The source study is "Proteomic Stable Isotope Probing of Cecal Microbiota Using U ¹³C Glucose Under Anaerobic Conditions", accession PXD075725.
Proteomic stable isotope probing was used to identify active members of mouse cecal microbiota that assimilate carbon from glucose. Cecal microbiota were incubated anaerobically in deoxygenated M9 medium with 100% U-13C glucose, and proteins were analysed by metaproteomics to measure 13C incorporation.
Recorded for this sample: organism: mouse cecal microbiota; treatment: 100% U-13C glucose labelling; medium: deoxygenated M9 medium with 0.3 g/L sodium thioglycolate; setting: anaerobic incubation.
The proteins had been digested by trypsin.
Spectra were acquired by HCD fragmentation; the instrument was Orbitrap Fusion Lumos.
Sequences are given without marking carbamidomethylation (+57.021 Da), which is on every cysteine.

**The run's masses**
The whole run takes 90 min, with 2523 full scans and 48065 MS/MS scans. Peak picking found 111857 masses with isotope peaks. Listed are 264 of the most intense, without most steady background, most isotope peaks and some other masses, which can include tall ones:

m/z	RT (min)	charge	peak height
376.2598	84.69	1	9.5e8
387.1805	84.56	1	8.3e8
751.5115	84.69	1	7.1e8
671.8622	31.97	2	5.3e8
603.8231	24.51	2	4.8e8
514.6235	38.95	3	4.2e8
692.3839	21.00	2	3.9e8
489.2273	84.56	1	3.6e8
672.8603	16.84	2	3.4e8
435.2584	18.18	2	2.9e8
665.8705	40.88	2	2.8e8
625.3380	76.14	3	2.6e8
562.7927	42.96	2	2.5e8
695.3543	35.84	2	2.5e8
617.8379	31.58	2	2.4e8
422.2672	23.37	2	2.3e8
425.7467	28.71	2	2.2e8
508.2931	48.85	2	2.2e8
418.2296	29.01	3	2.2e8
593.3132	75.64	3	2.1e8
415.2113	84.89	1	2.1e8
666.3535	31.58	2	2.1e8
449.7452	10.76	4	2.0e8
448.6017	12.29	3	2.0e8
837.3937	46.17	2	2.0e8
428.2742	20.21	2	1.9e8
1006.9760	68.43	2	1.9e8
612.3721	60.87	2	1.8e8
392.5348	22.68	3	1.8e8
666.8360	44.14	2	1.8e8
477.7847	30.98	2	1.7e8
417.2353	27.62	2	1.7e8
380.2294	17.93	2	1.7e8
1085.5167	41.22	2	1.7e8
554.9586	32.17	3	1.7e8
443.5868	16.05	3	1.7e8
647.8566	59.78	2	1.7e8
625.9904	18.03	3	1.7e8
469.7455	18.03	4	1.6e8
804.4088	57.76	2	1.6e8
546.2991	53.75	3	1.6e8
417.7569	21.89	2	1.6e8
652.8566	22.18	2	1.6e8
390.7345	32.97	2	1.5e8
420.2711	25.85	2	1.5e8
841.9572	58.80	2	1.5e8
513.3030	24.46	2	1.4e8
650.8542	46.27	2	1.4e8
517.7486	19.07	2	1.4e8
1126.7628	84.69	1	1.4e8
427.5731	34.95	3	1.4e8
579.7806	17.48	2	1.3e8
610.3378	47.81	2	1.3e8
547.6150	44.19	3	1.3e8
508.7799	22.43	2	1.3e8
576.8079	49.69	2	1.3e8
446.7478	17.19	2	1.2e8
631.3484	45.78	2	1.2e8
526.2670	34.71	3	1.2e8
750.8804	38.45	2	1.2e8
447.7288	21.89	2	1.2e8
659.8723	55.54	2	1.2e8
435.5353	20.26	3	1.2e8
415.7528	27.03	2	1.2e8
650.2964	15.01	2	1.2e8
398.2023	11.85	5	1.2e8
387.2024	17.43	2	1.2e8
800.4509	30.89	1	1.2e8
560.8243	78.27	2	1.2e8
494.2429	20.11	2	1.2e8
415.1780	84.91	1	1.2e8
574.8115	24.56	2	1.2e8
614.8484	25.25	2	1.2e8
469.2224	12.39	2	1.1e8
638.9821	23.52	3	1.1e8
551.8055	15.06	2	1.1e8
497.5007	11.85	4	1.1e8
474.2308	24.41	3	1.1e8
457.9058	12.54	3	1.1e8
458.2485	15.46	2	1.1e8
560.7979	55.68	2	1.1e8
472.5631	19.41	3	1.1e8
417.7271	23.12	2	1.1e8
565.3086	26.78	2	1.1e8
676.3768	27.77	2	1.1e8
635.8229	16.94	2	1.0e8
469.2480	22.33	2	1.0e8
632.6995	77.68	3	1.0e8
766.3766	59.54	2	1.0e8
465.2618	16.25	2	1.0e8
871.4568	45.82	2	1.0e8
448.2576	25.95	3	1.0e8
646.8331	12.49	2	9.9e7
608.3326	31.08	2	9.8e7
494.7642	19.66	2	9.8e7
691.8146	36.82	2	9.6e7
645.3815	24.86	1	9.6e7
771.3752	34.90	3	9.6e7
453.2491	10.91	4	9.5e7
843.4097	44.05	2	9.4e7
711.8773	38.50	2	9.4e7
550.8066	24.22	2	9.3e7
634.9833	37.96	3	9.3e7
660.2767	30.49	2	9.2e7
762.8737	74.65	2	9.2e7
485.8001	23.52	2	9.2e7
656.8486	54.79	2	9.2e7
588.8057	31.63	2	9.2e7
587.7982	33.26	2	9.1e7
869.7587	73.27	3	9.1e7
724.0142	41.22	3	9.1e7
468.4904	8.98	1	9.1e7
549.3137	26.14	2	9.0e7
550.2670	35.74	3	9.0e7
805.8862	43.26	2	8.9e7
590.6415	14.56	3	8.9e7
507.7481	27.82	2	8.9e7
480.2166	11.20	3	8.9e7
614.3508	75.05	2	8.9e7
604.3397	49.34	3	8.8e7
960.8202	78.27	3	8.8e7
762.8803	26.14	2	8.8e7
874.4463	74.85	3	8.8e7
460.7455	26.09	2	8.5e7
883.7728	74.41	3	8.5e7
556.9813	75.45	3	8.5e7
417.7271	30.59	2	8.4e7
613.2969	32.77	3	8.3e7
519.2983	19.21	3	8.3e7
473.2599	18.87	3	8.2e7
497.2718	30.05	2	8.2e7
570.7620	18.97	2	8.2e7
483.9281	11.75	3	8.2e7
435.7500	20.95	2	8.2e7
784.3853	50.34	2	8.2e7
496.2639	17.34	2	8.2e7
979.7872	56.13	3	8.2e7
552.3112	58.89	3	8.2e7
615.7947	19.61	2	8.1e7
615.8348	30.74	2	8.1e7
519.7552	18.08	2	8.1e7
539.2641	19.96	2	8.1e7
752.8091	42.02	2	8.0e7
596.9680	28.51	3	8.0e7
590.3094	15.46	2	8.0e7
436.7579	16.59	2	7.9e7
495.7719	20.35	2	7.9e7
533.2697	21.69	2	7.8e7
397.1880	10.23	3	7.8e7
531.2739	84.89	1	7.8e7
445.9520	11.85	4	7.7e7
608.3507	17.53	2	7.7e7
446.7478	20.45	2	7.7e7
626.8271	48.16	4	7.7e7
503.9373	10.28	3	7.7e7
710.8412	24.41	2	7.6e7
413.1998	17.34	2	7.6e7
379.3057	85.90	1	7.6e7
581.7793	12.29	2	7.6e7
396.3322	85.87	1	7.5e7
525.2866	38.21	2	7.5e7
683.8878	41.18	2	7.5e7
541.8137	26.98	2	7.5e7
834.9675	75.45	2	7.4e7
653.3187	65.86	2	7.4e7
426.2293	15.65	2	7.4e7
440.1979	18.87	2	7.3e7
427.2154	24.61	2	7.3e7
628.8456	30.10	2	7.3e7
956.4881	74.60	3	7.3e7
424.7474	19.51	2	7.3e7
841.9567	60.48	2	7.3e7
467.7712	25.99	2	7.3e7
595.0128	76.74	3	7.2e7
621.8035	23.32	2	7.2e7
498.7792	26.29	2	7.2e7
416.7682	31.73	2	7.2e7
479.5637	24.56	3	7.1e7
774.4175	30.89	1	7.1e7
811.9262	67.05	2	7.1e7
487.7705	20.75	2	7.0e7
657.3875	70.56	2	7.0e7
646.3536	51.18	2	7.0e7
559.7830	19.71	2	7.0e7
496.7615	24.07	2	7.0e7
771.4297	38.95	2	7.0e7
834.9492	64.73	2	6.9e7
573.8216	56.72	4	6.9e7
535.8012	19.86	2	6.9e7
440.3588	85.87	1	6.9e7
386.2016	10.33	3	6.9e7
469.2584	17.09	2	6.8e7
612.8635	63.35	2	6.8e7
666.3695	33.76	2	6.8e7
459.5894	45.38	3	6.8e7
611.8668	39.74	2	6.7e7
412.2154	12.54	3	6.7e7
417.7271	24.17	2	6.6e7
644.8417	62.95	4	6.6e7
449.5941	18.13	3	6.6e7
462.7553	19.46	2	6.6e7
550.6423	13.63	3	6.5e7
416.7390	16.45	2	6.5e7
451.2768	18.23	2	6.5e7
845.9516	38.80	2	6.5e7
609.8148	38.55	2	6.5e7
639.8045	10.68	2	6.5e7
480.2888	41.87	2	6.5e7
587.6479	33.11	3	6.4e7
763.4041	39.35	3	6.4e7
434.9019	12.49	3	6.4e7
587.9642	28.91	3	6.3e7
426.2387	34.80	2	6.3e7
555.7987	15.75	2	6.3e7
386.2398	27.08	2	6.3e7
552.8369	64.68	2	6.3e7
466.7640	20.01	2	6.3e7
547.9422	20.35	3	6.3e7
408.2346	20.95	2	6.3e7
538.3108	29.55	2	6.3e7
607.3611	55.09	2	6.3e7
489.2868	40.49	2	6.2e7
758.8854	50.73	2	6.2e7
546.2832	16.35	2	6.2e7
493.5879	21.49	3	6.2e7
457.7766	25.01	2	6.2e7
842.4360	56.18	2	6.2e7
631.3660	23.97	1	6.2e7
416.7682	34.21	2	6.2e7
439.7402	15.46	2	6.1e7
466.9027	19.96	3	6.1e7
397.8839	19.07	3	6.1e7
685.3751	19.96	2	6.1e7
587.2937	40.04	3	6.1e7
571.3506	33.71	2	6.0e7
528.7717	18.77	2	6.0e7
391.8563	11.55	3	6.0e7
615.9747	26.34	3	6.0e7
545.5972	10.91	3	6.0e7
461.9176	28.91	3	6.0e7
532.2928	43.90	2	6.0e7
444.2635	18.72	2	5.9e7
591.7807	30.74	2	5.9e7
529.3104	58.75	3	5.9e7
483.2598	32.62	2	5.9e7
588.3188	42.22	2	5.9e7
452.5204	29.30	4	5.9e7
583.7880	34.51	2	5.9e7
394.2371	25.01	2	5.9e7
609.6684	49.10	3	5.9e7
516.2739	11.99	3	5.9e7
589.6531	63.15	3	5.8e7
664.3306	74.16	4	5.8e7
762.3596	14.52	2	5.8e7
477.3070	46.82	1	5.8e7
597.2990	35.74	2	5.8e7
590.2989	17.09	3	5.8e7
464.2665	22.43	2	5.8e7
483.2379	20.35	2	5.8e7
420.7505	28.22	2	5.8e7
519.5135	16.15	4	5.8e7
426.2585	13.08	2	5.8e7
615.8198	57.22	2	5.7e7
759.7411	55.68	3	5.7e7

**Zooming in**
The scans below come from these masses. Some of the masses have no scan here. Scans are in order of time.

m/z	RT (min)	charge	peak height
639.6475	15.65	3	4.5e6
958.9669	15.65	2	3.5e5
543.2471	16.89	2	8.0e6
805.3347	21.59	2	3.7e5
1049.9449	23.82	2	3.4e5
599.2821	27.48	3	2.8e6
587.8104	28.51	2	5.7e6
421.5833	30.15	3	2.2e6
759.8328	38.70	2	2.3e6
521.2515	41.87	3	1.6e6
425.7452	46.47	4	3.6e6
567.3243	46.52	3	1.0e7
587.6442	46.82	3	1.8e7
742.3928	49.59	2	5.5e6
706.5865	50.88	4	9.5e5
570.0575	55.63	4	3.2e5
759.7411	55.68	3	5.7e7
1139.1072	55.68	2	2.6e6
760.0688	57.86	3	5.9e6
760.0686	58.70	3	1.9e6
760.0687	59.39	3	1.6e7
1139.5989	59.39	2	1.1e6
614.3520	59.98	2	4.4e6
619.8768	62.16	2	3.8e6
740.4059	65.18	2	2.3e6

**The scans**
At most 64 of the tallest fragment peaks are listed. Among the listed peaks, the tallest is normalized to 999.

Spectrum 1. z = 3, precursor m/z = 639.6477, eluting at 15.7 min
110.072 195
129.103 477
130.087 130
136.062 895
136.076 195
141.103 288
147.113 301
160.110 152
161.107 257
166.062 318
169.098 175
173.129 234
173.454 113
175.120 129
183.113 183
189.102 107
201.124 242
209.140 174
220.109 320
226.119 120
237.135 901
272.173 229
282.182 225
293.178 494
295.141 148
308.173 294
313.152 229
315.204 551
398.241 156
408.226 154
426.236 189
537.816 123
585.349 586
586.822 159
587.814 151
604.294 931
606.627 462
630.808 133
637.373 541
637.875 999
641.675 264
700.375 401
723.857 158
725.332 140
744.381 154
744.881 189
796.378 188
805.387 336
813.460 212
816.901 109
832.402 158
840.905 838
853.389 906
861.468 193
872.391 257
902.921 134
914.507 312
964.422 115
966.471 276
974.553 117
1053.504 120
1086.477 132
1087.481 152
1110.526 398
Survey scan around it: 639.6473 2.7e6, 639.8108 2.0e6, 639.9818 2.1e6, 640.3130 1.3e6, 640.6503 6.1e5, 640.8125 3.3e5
Putative peptide: VHAYTGDQMTLDGPQRK (very strong)
Annotated peaks:
* 237.135 = b2
* 840.905 = y15++
* 585.349 = y5
* 293.178 = y5++
* 129.103 = y1-H2O
* 606.627 = y16+++
* 700.375 = y6
* 805.387 = y14++
* 914.507 = y8
* 147.113 = y1
* 308.173 = b3
* 872.391 = b8
* 813.460 = y7
* 136.076 = Imm-Y
* 110.072 = Imm-H
* 796.378 = y14-H2O++
* 209.140 = a2
* 723.857 = y13++
* 1087.481 = b10-H2O iso1
* 1086.477 = b10-H2O
* 130.087 = y1-NH3

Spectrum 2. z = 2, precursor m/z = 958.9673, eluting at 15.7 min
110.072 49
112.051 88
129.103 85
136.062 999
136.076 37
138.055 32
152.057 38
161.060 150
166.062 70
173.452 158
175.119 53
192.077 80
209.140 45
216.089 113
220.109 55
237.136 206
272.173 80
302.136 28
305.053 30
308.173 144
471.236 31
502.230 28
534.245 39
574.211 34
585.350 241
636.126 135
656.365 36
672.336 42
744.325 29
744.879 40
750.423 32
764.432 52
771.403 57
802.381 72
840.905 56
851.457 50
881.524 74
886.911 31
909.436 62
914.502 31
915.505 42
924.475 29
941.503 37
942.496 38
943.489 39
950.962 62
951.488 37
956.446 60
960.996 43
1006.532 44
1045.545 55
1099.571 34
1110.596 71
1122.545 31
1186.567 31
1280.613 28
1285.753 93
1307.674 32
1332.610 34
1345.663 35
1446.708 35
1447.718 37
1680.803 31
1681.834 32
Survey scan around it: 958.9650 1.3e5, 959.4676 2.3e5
Same neutral mass as scan 1, in a different charge state and at about the same time. The peaks in common include that scan's b2, b3, y5, y8 and y15++.
Putative peptide: VHAYTGDQMTLDGPQRK (very strong)
Annotated peaks:
* 585.350 = y5
* 237.136 = b2
* 308.173 = b3
* 129.103 = y1-H2O
* 909.436 = y16++
* 840.905 = y15++
* 1045.545 = y9
* 110.072 = Imm-H
* 209.140 = a2
* 1447.718 = y13 iso1
* 136.076 = Imm-Y
* 1446.708 = y13
* 1345.663 = y12
* 1332.610 = b12
* 471.236 = b4
* 1680.803 = y15
* 914.502 = y8
* 744.325 = b7

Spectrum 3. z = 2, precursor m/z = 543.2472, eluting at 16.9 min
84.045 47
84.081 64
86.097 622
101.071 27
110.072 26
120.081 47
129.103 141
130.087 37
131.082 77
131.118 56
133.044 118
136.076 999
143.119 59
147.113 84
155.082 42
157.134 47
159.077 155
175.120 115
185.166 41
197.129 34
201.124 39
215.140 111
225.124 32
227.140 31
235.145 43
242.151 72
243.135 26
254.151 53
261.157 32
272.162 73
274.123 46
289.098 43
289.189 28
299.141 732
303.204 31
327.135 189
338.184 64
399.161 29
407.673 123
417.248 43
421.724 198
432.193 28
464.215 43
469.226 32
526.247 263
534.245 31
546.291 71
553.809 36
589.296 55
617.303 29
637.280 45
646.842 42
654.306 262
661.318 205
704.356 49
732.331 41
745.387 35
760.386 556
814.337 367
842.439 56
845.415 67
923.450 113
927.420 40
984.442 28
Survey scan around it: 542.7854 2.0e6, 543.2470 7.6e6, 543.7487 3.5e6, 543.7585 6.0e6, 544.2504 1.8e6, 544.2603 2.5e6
Putative peptide: TGLCQGMYR (very strong)
Annotated peaks:
* 136.076 = Imm-Y
* 86.097 = Imm-L/I
* 814.337 = y6
* 526.247 = y4
* 654.306 = y5
* 159.077 = b2
* 407.673 = y6++
* 133.044 = Imm-C(cam)
* 175.120 = y1
* 131.082 = a2
* 272.162 = b3
* 338.184 = y2
* 254.151 = b3-H2O
* 84.045 = Imm-Q-NH3
* 274.123 = internal LC
* 637.280 = y5-NH3
* 464.215 = y7++
* 289.098 = internal CQ
* 927.420 = y7
* 469.226 = y3
* 534.245 = parent-H2O++
* 399.161 = y6-NH3++
* 984.442 = y8
* 432.193 = b4
* 101.071 = Imm-Q

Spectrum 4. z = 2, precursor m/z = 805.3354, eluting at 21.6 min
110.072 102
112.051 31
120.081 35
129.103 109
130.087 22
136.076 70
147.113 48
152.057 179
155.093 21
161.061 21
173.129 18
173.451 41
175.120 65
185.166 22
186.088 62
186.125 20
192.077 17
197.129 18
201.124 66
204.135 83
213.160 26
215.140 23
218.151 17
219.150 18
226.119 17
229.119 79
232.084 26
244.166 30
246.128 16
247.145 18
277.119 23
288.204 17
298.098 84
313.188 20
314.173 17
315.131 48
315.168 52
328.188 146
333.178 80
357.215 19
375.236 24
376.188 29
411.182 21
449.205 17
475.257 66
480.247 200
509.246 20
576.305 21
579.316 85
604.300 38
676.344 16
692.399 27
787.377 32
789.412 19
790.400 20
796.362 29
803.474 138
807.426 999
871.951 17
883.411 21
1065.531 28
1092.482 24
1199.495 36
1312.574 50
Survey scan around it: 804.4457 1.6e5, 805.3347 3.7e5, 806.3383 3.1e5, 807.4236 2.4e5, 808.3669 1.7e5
Putative peptide: HCIGCWSAEYGNR (strong)
Annotated peaks:
* 110.072 = Imm-H
* 298.098 = b2
* 136.076 = Imm-Y
* 175.120 = y1
* 1312.574 = y11
* 1199.495 = y10
* 796.362 = y7
* 411.182 = b3
* 509.246 = y4

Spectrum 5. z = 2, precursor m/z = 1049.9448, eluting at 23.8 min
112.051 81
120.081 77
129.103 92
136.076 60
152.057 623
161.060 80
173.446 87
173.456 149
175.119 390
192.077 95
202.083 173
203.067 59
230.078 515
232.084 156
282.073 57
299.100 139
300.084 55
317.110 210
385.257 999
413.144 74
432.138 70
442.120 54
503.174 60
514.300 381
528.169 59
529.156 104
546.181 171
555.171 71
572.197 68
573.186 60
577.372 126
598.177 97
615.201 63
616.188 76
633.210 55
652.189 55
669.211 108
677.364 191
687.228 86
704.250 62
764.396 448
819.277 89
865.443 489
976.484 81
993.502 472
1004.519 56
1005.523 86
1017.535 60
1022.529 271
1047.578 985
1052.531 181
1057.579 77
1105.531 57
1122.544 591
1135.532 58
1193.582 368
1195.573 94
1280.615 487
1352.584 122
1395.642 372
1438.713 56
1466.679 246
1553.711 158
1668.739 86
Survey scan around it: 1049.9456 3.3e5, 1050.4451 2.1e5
Putative peptide: NDSNDSADSAEQTSYEPIR (very strong)
Annotated peaks:
* 385.257 = y3
* 1122.544 = y9
* 230.078 = b2
* 865.443 = y7
* 1280.615 = y11
* 993.502 = y8
* 764.396 = y6
* 175.119 = y1
* 514.300 = y4
* 1395.642 = y12
* 1193.582 = y10
* 1466.679 = y13
* 317.110 = b3
* 677.364 = y5
* 202.083 = a2
* 546.181 = b5
* 1553.711 = y14
* 299.100 = b3-H2O
* 529.156 = b5-NH3
* 819.277 = b8
* 687.228 = b7-NH3
* 1668.739 = y15
* 976.484 = y8-NH3
* 616.188 = b6-NH3
* 413.144 = b4-H2O
* 432.138 = internal DSND
* 615.201 = b6-H2O
* 704.250 = b7
* 136.076 = Imm-Y
* 528.169 = b5-H2O
* 203.067 = internal DS
* 633.210 = b6
* 300.084 = b3-NH3

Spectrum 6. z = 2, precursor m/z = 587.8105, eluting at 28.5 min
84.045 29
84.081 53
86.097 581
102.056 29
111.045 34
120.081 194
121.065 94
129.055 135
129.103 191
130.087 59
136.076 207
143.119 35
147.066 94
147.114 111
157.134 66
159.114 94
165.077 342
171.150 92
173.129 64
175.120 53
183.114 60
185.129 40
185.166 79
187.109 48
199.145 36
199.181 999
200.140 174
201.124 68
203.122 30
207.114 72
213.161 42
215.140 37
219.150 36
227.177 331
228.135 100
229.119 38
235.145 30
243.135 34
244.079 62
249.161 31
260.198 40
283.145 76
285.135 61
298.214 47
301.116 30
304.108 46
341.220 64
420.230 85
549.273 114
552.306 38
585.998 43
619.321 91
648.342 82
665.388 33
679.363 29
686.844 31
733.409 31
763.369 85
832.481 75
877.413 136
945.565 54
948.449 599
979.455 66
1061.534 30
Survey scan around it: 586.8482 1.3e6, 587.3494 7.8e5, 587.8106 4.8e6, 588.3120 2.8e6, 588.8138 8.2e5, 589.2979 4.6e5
Putative peptide: LIANDVECIK (very strong)
Annotated peaks:
* 199.181 = a2
* 948.449 = y8
* 86.097 = Imm-L/I
* 227.177 = b2
* 129.103 = y1-H2O
* 877.413 = y7
* 549.273 = y4
* 147.114 = y1
* 763.369 = y6
* 420.230 = y3
* 648.342 = y5
* 201.124 = internal VE-CO
* 157.134 = internal IA-CO
* 130.087 = y1-NH3
* 84.081 = Imm-K-NH3
* 298.214 = b3
* 260.198 = y2
* 185.129 = internal IA
* 229.119 = internal VE
* 1061.534 = y9
* 301.116 = internal AND
* 102.056 = Imm-E
* 84.045 = Imm-E-H2O

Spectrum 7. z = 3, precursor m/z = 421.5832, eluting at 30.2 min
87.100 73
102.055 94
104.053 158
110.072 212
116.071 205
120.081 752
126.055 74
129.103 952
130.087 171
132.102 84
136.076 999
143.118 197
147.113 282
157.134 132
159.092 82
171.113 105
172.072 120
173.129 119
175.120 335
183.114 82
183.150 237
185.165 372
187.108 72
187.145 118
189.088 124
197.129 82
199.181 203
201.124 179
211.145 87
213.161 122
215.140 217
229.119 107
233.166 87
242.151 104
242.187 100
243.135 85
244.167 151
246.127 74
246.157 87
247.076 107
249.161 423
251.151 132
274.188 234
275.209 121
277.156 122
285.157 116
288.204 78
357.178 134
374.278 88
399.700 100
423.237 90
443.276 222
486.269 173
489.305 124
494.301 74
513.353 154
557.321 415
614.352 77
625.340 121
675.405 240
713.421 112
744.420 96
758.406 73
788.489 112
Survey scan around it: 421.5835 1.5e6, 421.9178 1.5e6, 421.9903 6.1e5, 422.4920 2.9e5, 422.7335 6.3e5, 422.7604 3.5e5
Putative peptide: YLTPLSVDVKK (very strong)
Annotated peaks:
* 136.076 = Imm-Y
* 129.103 = y1-H2O
* 249.161 = a2
* 147.113 = y1
* 675.405 = y6
* 443.276 = y8++
* 130.087 = y1-NH3
* 489.305 = y4
* 277.156 = b2
* 275.209 = y2
* 788.489 = y7
* 374.278 = y3

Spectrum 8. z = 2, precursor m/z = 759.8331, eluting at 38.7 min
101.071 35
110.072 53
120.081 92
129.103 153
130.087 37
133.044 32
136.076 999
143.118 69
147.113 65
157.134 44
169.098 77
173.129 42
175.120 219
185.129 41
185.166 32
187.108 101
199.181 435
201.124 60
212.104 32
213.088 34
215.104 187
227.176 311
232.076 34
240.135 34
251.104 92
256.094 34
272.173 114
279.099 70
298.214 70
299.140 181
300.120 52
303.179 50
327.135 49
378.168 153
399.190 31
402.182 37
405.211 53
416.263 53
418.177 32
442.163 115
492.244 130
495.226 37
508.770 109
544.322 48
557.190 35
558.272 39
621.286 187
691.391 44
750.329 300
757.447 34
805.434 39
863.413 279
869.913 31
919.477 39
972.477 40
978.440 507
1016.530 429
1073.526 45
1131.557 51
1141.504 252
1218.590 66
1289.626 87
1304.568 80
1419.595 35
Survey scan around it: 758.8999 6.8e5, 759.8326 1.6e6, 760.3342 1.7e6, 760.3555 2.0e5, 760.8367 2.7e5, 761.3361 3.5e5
Putative peptide: VDYYDLEESTER (very strong)
Annotated peaks:
* 136.076 = Imm-Y
* 978.440 = y8
* 750.329 = y6
* 863.413 = y7
* 1141.504 = y9
* 175.120 = y1
* 215.104 = b2
* 621.286 = y5
* 299.140 = internal YY-CO
* 378.168 = b3
* 492.244 = y4
* 442.163 = internal DYY
* 187.108 = a2
* 251.104 = internal DY-CO
* 1304.568 = y10
* 279.099 = internal DY
* 405.211 = y3
* 327.135 = internal YY
* 1419.595 = y11
* 557.190 = internal DYYD
Apparently also in the isolation window: LLASDPNNFQLQR, 2+, precursor 758.40. Ions: b2 227.176, b3 298.214, y2 303.179, y3 416.263, y4 544.322, y5 691.391, y6 805.434, y7 919.477, b9 972.477, y8 1016.530, y9 1131.557, y10 1218.590, y11 1289.626

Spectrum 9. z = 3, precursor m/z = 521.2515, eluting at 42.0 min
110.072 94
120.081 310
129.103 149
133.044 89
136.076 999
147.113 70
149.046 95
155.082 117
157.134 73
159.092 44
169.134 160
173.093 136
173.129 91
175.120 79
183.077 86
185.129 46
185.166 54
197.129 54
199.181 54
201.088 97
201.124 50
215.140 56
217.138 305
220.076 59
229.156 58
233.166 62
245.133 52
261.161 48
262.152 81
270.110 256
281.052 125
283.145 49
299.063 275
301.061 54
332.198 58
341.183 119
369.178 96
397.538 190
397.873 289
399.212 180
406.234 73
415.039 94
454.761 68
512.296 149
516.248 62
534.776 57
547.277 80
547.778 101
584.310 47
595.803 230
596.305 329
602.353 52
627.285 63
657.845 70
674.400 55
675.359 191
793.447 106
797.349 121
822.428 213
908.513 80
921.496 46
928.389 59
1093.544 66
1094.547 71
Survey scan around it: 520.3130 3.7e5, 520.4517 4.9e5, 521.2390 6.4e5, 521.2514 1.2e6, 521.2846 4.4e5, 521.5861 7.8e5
Putative peptide: CSFVCPHAAIRPF (strong)
Annotated peaks:
* 120.081 = Imm-F
* 110.072 = Imm-H
* 133.044 = a1
* 908.513 = y8
* 406.234 = y7++
* 657.845 = y11++
* 454.761 = y8++
* 220.076 = a2
* 534.776 = y9++
* 674.400 = y6
* 584.310 = y10++

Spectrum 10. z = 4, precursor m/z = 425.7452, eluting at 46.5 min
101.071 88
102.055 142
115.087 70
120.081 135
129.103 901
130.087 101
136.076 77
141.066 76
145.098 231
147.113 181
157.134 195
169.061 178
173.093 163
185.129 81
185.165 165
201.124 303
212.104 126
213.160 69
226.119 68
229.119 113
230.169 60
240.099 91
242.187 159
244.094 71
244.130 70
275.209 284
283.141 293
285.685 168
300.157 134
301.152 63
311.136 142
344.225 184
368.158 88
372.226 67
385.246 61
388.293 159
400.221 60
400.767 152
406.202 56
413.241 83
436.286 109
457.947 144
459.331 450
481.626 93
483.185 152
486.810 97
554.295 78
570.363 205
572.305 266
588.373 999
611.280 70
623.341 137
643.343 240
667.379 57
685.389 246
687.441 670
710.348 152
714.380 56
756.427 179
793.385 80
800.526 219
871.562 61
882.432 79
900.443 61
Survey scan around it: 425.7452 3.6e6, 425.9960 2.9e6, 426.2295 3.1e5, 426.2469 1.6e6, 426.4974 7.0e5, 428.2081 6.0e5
Putative peptide: IDALSREDVIEIAKK (strong); or IDALSREDIVEIAKK (very weak)
The order of two neighbouring residues is in doubt.
Annotated peaks (top candidate):
* 588.373 = y5
* 129.103 = y1-H2O
* 459.331 = y4
* 201.124 = a2
* 275.209 = y2
* 800.526 = y7
* 570.363 = y5-H2O
* 147.113 = y1
* 285.685 = y5-H2O++
* 400.767 = y7++
* 102.055 = Imm-E
* 300.157 = b3
* 229.119 = b2
* 130.087 = y1-NH3
* 413.241 = b4
* 882.432 = b8-H2O
* 900.443 = b8
* 385.246 = a4
* 230.169 = y4++

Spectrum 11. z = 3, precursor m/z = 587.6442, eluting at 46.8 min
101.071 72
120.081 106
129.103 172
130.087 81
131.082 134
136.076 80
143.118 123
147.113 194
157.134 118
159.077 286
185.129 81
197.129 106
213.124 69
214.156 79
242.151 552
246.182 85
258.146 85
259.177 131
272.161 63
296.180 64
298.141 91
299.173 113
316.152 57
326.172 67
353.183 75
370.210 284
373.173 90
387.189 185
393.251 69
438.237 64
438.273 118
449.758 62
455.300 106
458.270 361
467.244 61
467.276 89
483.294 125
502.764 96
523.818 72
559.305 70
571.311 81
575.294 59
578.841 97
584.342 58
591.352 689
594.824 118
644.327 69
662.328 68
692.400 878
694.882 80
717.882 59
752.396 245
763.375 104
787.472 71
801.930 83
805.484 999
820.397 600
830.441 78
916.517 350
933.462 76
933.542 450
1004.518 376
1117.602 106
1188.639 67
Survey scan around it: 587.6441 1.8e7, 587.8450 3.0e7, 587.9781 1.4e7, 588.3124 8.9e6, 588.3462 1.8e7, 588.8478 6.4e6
Putative peptide: TGVDSLAIAIGTSH[Oxidation]GAFK (very weak)
Annotated peaks:
* 820.397 = y8
* 242.151 = internal AIG
* 1004.518 = y10
* 159.077 = b2
* 752.396 = y15++
* 147.113 = y1
* 387.189 = internal DSLA
* 129.103 = y1-H2O
* 131.082 = a2
* 594.824 = y12++
* 1117.602 = y11
* 120.081 = Imm-F
* 763.375 = y7
* 502.764 = y10++
* 298.141 = internal DSL-H2O
* 373.173 = b4
* 258.146 = b3
* 801.930 = y16++
* 130.087 = y1-NH3
* 694.882 = y14++
* 830.441 = y17++
* 559.305 = y11++
* 644.327 = b7
* 662.328 = y6
* 1188.639 = y12
* 272.161 = internal SLA
* 467.244 = y9++
* 575.294 = y5
* 316.152 = internal DSL

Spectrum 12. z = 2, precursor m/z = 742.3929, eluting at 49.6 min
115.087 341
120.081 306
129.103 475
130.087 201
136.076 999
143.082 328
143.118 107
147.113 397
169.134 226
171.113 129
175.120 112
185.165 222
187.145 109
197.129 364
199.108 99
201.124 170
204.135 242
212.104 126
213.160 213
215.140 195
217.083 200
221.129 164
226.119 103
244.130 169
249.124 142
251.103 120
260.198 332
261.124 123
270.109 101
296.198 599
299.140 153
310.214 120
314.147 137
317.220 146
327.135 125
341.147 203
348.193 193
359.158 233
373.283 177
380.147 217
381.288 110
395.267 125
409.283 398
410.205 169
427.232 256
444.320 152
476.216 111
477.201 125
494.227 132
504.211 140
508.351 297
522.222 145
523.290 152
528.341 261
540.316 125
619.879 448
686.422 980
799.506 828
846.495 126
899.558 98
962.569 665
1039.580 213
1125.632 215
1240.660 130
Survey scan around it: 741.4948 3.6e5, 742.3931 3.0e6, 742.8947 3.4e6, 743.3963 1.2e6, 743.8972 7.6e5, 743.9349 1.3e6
Putative peptide: AATDYYLGNAAIIK (very strong)
Annotated peaks:
* 136.076 = Imm-Y
* 686.422 = y7
* 799.506 = y8
* 962.569 = y9
* 129.103 = y1-H2O
* 147.113 = y1
* 115.087 = a2
* 260.198 = y2
* 143.082 = b2
* 359.158 = b4
* 380.147 = internal TDY
* 1125.632 = y10
* 341.147 = b4-H2O
* 130.087 = y1-NH3
* 217.083 = internal TD
* 373.283 = y3
* 244.130 = b3
* 299.140 = internal YY-CO
* 444.320 = y4
* 522.222 = b5
* 504.211 = b5-H2O
* 314.147 = internal GNAA
* 494.227 = a5
* 1240.660 = y11
* 171.113 = internal LG
* 327.135 = internal YY
* 143.118 = internal LG-CO
* 226.119 = b3-H2O

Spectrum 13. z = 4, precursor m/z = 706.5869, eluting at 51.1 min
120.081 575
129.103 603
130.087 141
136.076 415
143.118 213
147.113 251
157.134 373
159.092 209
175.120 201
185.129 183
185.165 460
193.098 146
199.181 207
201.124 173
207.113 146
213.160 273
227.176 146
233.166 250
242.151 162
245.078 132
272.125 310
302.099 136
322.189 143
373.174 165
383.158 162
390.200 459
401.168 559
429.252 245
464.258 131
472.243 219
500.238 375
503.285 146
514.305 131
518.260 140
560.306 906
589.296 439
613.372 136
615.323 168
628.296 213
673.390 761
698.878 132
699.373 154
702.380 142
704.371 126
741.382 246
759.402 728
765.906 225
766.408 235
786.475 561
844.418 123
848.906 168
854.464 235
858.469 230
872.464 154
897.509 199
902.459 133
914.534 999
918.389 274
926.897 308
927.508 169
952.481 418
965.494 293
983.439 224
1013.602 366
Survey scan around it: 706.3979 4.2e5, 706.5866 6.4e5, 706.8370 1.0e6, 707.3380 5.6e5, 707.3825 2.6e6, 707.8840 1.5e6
Putative peptide: QKSFDNFETTDDHGMVIVGIAQDQK (strong)
Annotated peaks:
* 759.402 = y7
* 129.103 = y1-H2O
* 120.081 = Imm-F
* 390.200 = y3
* 589.296 = y5
* 926.897 = b16++
* 918.389 = b16-NH3++
* 147.113 = y1
* 858.469 = y8
* 983.439 = b17++
* 373.174 = y3-NH3
* 242.151 = internal GIA
* 702.380 = y6
* 130.087 = y1-NH3
* 518.260 = y4
Apparently also in the isolation window: VGDEVQILGLGADK, 2+, precursor 707.38. Ions: b3 272.125, b4 401.168, b5 500.238, y5 503.285, y6 560.306, b6 628.296, y7 673.390, b7 741.382, y8 786.475, b8 854.464, y9 914.534, y10 1013.602

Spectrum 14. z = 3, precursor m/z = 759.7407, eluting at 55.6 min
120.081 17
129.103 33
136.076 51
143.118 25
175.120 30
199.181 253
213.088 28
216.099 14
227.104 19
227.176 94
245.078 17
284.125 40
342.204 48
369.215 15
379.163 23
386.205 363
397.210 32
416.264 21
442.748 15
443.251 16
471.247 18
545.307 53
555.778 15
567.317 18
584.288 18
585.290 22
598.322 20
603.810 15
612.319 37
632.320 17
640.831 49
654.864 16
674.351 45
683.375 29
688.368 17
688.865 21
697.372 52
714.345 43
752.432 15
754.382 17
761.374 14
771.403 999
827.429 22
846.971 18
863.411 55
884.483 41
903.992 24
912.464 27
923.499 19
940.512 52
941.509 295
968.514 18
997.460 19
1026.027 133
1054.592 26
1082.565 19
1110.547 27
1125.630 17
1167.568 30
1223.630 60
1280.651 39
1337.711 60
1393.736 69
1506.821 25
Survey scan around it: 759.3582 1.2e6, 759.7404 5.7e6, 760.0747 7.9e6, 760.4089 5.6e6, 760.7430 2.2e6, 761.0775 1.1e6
Putative peptide: IIDENGGKLPDAIGIPEEQLR (very strong)
Annotated peaks:
* 771.403 = y6
* 386.205 = y6++
* 941.509 = y8
* 199.181 = a2
* 1026.027 = y19++
* 227.176 = b2
* 1393.736 = b14
* 1223.630 = b12
* 1337.711 = y12
* 545.307 = y4
* 697.372 = b14++
* 940.512 = b9
* 342.204 = b3
* 674.351 = y5
* 884.483 = y7
* 284.125 = internal PDA
* 612.319 = b12++
* 397.210 = internal LPDA
* 175.120 = y1
* 213.088 = internal PD
* 1054.592 = y9
* 1506.821 = b15
* 903.992 = y17++
* 827.429 = b8
* 585.290 = b5
* 416.264 = y3
* 688.865 = b14-NH3++
* 227.104 = internal PE
* 1082.565 = y20++
* 567.317 = internal PDAIGI
* 471.247 = b4
* 846.971 = y16++
* 968.514 = y18++
* 1125.630 = y10
* 245.078 = internal DE
* 754.382 = y6-NH3
* 688.368 = b14-H2O++
* 443.251 = a4
* 603.810 = b12-NH3++
* 442.748 = y7++

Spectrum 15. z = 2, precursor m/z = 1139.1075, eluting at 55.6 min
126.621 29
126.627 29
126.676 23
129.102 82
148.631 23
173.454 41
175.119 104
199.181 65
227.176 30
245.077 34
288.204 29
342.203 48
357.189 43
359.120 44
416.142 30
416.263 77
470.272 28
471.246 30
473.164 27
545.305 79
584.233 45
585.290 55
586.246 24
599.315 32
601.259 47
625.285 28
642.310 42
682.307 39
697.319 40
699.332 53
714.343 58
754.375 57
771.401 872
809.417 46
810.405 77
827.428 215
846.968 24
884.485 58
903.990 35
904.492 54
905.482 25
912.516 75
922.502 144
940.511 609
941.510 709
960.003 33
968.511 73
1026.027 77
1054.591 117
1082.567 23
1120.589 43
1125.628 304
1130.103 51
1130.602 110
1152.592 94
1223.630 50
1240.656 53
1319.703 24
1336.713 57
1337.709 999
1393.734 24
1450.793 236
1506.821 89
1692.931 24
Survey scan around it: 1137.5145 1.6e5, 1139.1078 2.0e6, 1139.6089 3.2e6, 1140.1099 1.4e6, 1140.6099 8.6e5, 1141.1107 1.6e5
Same neutral mass as scan 14, in a different charge state and at about the same time. The peaks in common include scan 14's y9, y10, y12, y16++, y17++, y18++, y19++ and y20++.
Putative peptide: IIDENGGKLPDAIGIPEEQLR (very strong)
Annotated peaks:
* 1337.709 = y12
* 771.401 = y6
* 941.510 = y8
* 940.511 = b9
* 1125.628 = y10
* 1450.793 = y13
* 827.428 = b8
* 922.502 = b9-H2O
* 1054.591 = y9
* 1130.602 = parent-NH3++
* 175.119 = y1
* 1152.592 = b11
* 1506.821 = b15
* 545.305 = y4
* 416.263 = y3
* 1026.027 = y19++
* 810.405 = b8-NH3
* 912.516 = a9
* 968.511 = y18++
* 199.181 = a2
* 884.485 = y7
* 1336.713 = b13
* 754.375 = y6-NH3
* 585.290 = b5
* 904.492 = y17++ iso1
* 1240.656 = y11
* 699.332 = b7
* 1130.103 = parent-H2O++
* 1223.630 = b12
* 342.203 = b3
* 809.417 = b8-H2O
* 359.120 = internal DEN
* 357.189 = internal NGGK
* 642.310 = b6
* 682.307 = b7-NH3
* 903.990 = y17++
* 245.077 = internal DE
* 960.003 = y18-NH3++
* 227.176 = b2
* 416.142 = internal DENG
* 471.246 = b4
* 288.204 = y2
* 625.285 = b6-NH3
* 846.968 = y16++
* 1393.734 = b14
* 1692.931 = y16
* 1082.567 = y20++

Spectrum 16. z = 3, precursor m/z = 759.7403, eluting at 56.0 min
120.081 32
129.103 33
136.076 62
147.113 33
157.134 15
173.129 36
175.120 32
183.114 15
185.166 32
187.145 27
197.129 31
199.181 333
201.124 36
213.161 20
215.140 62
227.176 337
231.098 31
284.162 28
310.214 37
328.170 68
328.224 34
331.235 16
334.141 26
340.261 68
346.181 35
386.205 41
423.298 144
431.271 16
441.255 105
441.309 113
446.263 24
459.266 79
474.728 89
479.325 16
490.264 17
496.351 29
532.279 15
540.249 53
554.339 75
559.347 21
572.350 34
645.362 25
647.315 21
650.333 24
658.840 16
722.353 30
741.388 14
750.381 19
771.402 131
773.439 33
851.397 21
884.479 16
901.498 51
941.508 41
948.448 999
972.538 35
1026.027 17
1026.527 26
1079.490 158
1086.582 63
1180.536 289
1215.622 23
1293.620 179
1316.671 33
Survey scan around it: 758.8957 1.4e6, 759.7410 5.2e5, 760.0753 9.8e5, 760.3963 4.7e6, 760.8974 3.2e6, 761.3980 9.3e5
Same precursor as scan 14 and at about the same time. The peaks in common include scan 14's b2, y1, y6, y6++, y7, y8 and y19++.
Putative peptide: IIDENGGKLPDAIGIPEEQLR (strong)
Annotated peaks:
* 227.176 = b2
* 199.181 = a2
* 771.402 = y6
* 941.508 = y8
* 386.205 = y6++
* 175.120 = y1
* 1026.527 = y19++ iso1
* 1026.027 = y19++
* 884.479 = y7
Apparently also in the isolation window: LILTMPETMSVER, 2+, precursor 760.40. Ions: b3 340.261, b4 441.309, y4 490.264, b5 572.350, y6 722.353, y7 851.397, y8 948.448, y9 1079.490, y10 1180.536, y11 1293.620

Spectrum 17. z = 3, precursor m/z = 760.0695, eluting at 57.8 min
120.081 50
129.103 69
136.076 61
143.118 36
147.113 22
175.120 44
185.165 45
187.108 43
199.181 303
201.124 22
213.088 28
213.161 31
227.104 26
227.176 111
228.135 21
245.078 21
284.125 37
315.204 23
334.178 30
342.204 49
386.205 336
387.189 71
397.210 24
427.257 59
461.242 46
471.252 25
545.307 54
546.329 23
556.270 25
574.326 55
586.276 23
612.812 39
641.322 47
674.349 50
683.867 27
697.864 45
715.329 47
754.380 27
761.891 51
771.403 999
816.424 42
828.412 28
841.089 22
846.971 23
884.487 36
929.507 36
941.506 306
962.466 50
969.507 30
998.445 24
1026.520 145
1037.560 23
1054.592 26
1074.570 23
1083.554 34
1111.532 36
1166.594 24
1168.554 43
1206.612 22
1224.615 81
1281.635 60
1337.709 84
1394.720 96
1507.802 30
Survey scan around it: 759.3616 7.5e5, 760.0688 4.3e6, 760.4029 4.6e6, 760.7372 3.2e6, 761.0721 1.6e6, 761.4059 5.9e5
Against scan 15, this peptide measures about 0.99 Da heavier. Recurring here: scan 15's b3, b4, y1, y4, y6, y7, y9 and y16++. Moved by the same mass: that scan's b5 to 586.276, b8 to 828.412, b9 to 941.506, b12 to 1224.615, b13 to 1337.709.
Putative peptide: IIDEN[Deamidated]GGKLPDAIGIPEEQLR (very strong)
Annotated peaks:
* 771.403 = y6
* 386.205 = y6++
* 941.506 = b9
* 199.181 = a2
* 1026.520 = y19++
* 227.176 = b2
* 1394.720 = b14
* 1337.709 = b13
* 1224.615 = b12
* 545.307 = y4
* 674.349 = y5
* 342.204 = b3
* 697.864 = b14++
* 175.120 = y1
* 612.812 = b12++
* 284.125 = internal PDA
* 884.487 = y7
* 1507.802 = b15
* 828.412 = b8
* 213.088 = internal PD
* 1054.592 = y9
* 227.104 = internal PE
* 471.252 = b4
* 397.210 = internal LPDA
* 586.276 = b5
* 1037.560 = y9-NH3
* 846.971 = y16++
* 1206.612 = b12-H2O
* 245.078 = internal DE

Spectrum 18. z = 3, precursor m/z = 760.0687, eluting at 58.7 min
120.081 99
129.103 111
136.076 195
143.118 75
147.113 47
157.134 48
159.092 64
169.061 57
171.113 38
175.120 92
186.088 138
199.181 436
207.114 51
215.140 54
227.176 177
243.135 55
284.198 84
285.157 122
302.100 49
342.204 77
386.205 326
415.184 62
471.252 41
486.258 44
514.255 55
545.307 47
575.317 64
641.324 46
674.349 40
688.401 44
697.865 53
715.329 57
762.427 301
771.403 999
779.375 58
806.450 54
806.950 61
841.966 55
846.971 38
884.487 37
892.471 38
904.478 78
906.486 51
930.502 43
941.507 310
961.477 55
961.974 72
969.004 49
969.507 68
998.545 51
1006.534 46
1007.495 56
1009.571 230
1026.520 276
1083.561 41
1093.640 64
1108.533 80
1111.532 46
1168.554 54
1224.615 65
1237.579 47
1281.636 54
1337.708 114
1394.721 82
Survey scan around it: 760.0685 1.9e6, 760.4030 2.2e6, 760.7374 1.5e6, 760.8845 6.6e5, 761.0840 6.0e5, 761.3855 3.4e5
The same precursor as scan 17. The peaks in common include scan 17's y1, y4, y5, y6, y6++, y7, y16++ and y19++.
Putative peptide: IIDEN[Deamidated]GGKLPDAIGIPEEQLR (very strong)
Annotated peaks:
* 771.403 = y6
* 199.181 = a2
* 386.205 = y6++
* 941.507 = b9
* 1026.520 = y19++
* 227.176 = b2
* 1337.708 = b13
* 175.120 = y1
* 284.198 = internal IGI
* 1394.721 = b14
* 904.478 = y17++
* 342.204 = b3
* 143.118 = internal IG-CO
* 969.507 = y18++ iso1
* 1224.615 = b12
* 697.865 = b14++
* 969.004 = y18++
* 302.100 = internal EN[Deamidated]G
* 545.307 = y4
* 471.252 = b4
* 674.349 = y5
* 846.971 = y16++
* 171.113 = internal IG
* 884.487 = y7

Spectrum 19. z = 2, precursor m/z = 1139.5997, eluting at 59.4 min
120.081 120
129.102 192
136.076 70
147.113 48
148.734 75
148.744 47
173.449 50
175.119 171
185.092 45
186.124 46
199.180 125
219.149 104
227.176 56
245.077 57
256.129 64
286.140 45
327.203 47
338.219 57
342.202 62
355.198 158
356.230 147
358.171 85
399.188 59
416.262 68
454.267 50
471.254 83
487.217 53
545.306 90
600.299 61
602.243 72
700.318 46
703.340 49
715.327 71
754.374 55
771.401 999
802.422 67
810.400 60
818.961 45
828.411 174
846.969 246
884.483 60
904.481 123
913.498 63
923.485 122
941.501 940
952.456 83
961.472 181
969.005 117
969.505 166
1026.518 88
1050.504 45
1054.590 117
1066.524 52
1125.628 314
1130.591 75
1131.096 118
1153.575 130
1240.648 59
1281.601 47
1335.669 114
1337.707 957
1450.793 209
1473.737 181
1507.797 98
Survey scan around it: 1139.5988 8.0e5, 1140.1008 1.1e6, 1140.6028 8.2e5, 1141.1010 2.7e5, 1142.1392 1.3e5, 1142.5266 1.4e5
The same neutral mass as scan 18, in a different charge state. Shared peaks include scan 18's y1, y4, y6, y7, y16++, y17++, y18++ and y19++.
Putative peptide: IIDEN[Deamidated]GGKLPDAIGIPEEQLR (very strong)
Annotated peaks:
* 771.401 = y6
* 1337.707 = b13
* 941.501 = b9
* 1125.628 = y10
* 846.969 = y16++
* 1450.793 = y13
* 828.411 = b8
* 175.119 = y1
* 969.505 = y18++ iso1
* 356.230 = internal GGKL
* 1153.575 = b11
* 199.180 = a2
* 904.481 = y17++
* 923.485 = b9-H2O
* 1131.096 = parent-NH3++
* 1054.590 = y9
* 969.005 = y18++
* 1507.797 = b15
* 545.306 = y4
* 1026.518 = y19++
* 358.171 = internal N[Deamidated]GGK
* 1130.591 = parent-H2O++
* 416.262 = y3
* 913.498 = a9
* 342.202 = b3
* 810.400 = b8-H2O
* 884.483 = y7
* 1240.648 = y11
* 245.077 = internal DE
* 227.176 = b2
* 754.374 = y6-NH3
* 454.267 = internal KLPD
* 186.124 = internal GK
* 700.318 = b7

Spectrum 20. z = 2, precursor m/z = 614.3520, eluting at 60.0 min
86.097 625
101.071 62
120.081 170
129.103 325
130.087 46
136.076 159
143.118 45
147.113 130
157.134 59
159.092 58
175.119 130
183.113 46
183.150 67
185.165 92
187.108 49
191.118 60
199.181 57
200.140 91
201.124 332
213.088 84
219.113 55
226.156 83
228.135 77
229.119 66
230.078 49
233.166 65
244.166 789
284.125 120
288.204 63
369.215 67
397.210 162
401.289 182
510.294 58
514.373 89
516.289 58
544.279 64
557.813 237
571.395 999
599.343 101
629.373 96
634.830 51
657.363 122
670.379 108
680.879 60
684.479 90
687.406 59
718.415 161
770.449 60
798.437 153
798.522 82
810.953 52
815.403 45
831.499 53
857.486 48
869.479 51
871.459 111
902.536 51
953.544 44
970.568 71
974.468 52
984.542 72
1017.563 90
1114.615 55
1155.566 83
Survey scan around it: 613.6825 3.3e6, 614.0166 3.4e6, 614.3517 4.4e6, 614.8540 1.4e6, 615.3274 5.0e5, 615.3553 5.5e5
Putative peptide: IPDAIFIVDPK (moderate); or LPDAIFIVDPK (very weak)
I/L variants: identical fragment masses.
Annotated peaks (top candidate):
* 244.166 = y2
* 86.097 = Imm-L/I
* 129.103 = y1-H2O
* 557.813 = y10++
* 120.081 = Imm-F
* 397.210 = b4
* 718.415 = y6
* 147.113 = y1
* 657.363 = b6
* 284.125 = internal PDA
* 1017.563 = y9
* 226.156 = y2-H2O
* 984.542 = b9
* 183.150 = a2
* 369.215 = a4
* 544.279 = internal PDAIF
* 770.449 = b7
* 510.294 = b5
* 1114.615 = y10
* 831.499 = y7
* 902.536 = y8
* 130.087 = y1-NH3

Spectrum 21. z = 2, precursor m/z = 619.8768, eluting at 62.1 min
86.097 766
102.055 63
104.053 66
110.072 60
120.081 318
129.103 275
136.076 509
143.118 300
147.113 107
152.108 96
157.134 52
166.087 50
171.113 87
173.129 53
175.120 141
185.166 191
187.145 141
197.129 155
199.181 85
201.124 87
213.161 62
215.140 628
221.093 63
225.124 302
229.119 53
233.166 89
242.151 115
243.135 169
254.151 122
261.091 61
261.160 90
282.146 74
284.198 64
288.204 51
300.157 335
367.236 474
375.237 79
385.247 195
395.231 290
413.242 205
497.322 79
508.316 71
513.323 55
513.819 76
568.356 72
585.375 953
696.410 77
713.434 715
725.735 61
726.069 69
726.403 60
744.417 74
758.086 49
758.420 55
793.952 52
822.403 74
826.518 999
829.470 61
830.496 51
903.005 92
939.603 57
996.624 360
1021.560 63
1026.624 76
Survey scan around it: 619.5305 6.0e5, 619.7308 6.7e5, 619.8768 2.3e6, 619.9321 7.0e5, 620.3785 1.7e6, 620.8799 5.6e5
Putative peptide: ELGIIQPLSLR (very strong)
Annotated peaks:
* 826.518 = y7
* 585.375 = y5
* 86.097 = Imm-L/I
* 713.434 = y6
* 215.140 = a2
* 996.624 = y9
* 300.157 = b3
* 225.124 = b2-H2O
* 143.118 = internal LG-CO
* 395.231 = b4-H2O
* 413.242 = b4
* 385.247 = a4
* 243.135 = b2
* 175.120 = y1
* 242.151 = internal IQ
* 171.113 = internal LG
* 201.124 = internal LS
* 375.237 = y3
* 696.410 = y6-NH3
* 282.146 = b3-H2O
* 508.316 = b5-H2O
* 284.198 = internal LGI
* 102.055 = a1
* 939.603 = y8
* 173.129 = internal LS-CO
* 288.204 = y2

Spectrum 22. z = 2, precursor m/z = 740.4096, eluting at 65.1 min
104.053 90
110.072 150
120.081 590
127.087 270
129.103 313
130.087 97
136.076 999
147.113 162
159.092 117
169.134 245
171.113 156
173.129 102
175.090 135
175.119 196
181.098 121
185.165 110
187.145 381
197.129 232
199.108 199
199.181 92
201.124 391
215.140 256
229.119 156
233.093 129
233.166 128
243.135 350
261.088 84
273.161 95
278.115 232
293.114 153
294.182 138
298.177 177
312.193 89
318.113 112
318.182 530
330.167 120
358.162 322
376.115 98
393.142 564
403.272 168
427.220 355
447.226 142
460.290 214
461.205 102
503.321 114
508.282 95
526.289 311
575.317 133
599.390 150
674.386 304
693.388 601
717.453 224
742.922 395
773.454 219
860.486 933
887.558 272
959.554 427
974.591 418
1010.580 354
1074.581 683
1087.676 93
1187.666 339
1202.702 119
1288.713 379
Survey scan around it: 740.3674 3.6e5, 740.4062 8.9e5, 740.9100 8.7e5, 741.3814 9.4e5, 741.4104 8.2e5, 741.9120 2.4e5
Putative peptide: YNDLSGITLSGLVK (very strong)
Annotated peaks:
* 136.076 = Imm-Y
* 393.142 = b3
* 974.591 = y10
* 129.103 = y1-H2O
* 887.558 = y9
* 278.115 = b2
* 717.453 = y7
* 147.113 = y1
* 1202.702 = y12
* 503.321 = y5
* 376.115 = b3-NH3
* 130.087 = y1-NH3
* 1087.676 = y11
* 261.088 = b2-NH3

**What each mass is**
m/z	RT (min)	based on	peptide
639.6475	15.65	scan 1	VHAYTGDQMTLDGPQRK
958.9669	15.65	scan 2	VHAYTGDQMTLDGPQRK
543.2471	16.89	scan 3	TGLCQGMYR
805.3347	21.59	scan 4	HCIGCWSAEYGNR
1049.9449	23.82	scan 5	NDSNDSADSAEQTSYEPIR
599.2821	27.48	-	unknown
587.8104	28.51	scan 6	LIANDVECIK
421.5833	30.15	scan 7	YLTPLSVDVKK
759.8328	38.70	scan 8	VDYYDLEESTER
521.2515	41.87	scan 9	CSFVCPHAAIRPF
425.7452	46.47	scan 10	IDALSREDVIEIAKK
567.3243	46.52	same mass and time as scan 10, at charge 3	IDALSREDVIEIAKK
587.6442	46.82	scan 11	TGVDSLAIAIGTSH[Oxidation]GAFK (only a guess)
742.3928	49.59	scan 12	AATDYYLGNAAIIK
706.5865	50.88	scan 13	QKSFDNFETTDDHGMVIVGIAQDQK
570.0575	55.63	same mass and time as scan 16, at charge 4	IIDENGGKLPDAIGIPEEQLR
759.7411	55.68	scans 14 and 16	IIDENGGKLPDAIGIPEEQLR
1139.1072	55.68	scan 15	IIDENGGKLPDAIGIPEEQLR
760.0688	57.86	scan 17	IIDEN[Deamidated]GGKLPDAIGIPEEQLR
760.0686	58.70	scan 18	IIDEN[Deamidated]GGKLPDAIGIPEEQLR
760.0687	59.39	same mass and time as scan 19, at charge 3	IIDEN[Deamidated]GGKLPDAIGIPEEQLR
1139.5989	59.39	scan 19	IIDEN[Deamidated]GGKLPDAIGIPEEQLR
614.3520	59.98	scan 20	IPDAIFIVDPK (I or L uncertain)
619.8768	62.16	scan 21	ELGIIQPLSLR
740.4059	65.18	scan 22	YNDLSGITLSGLVK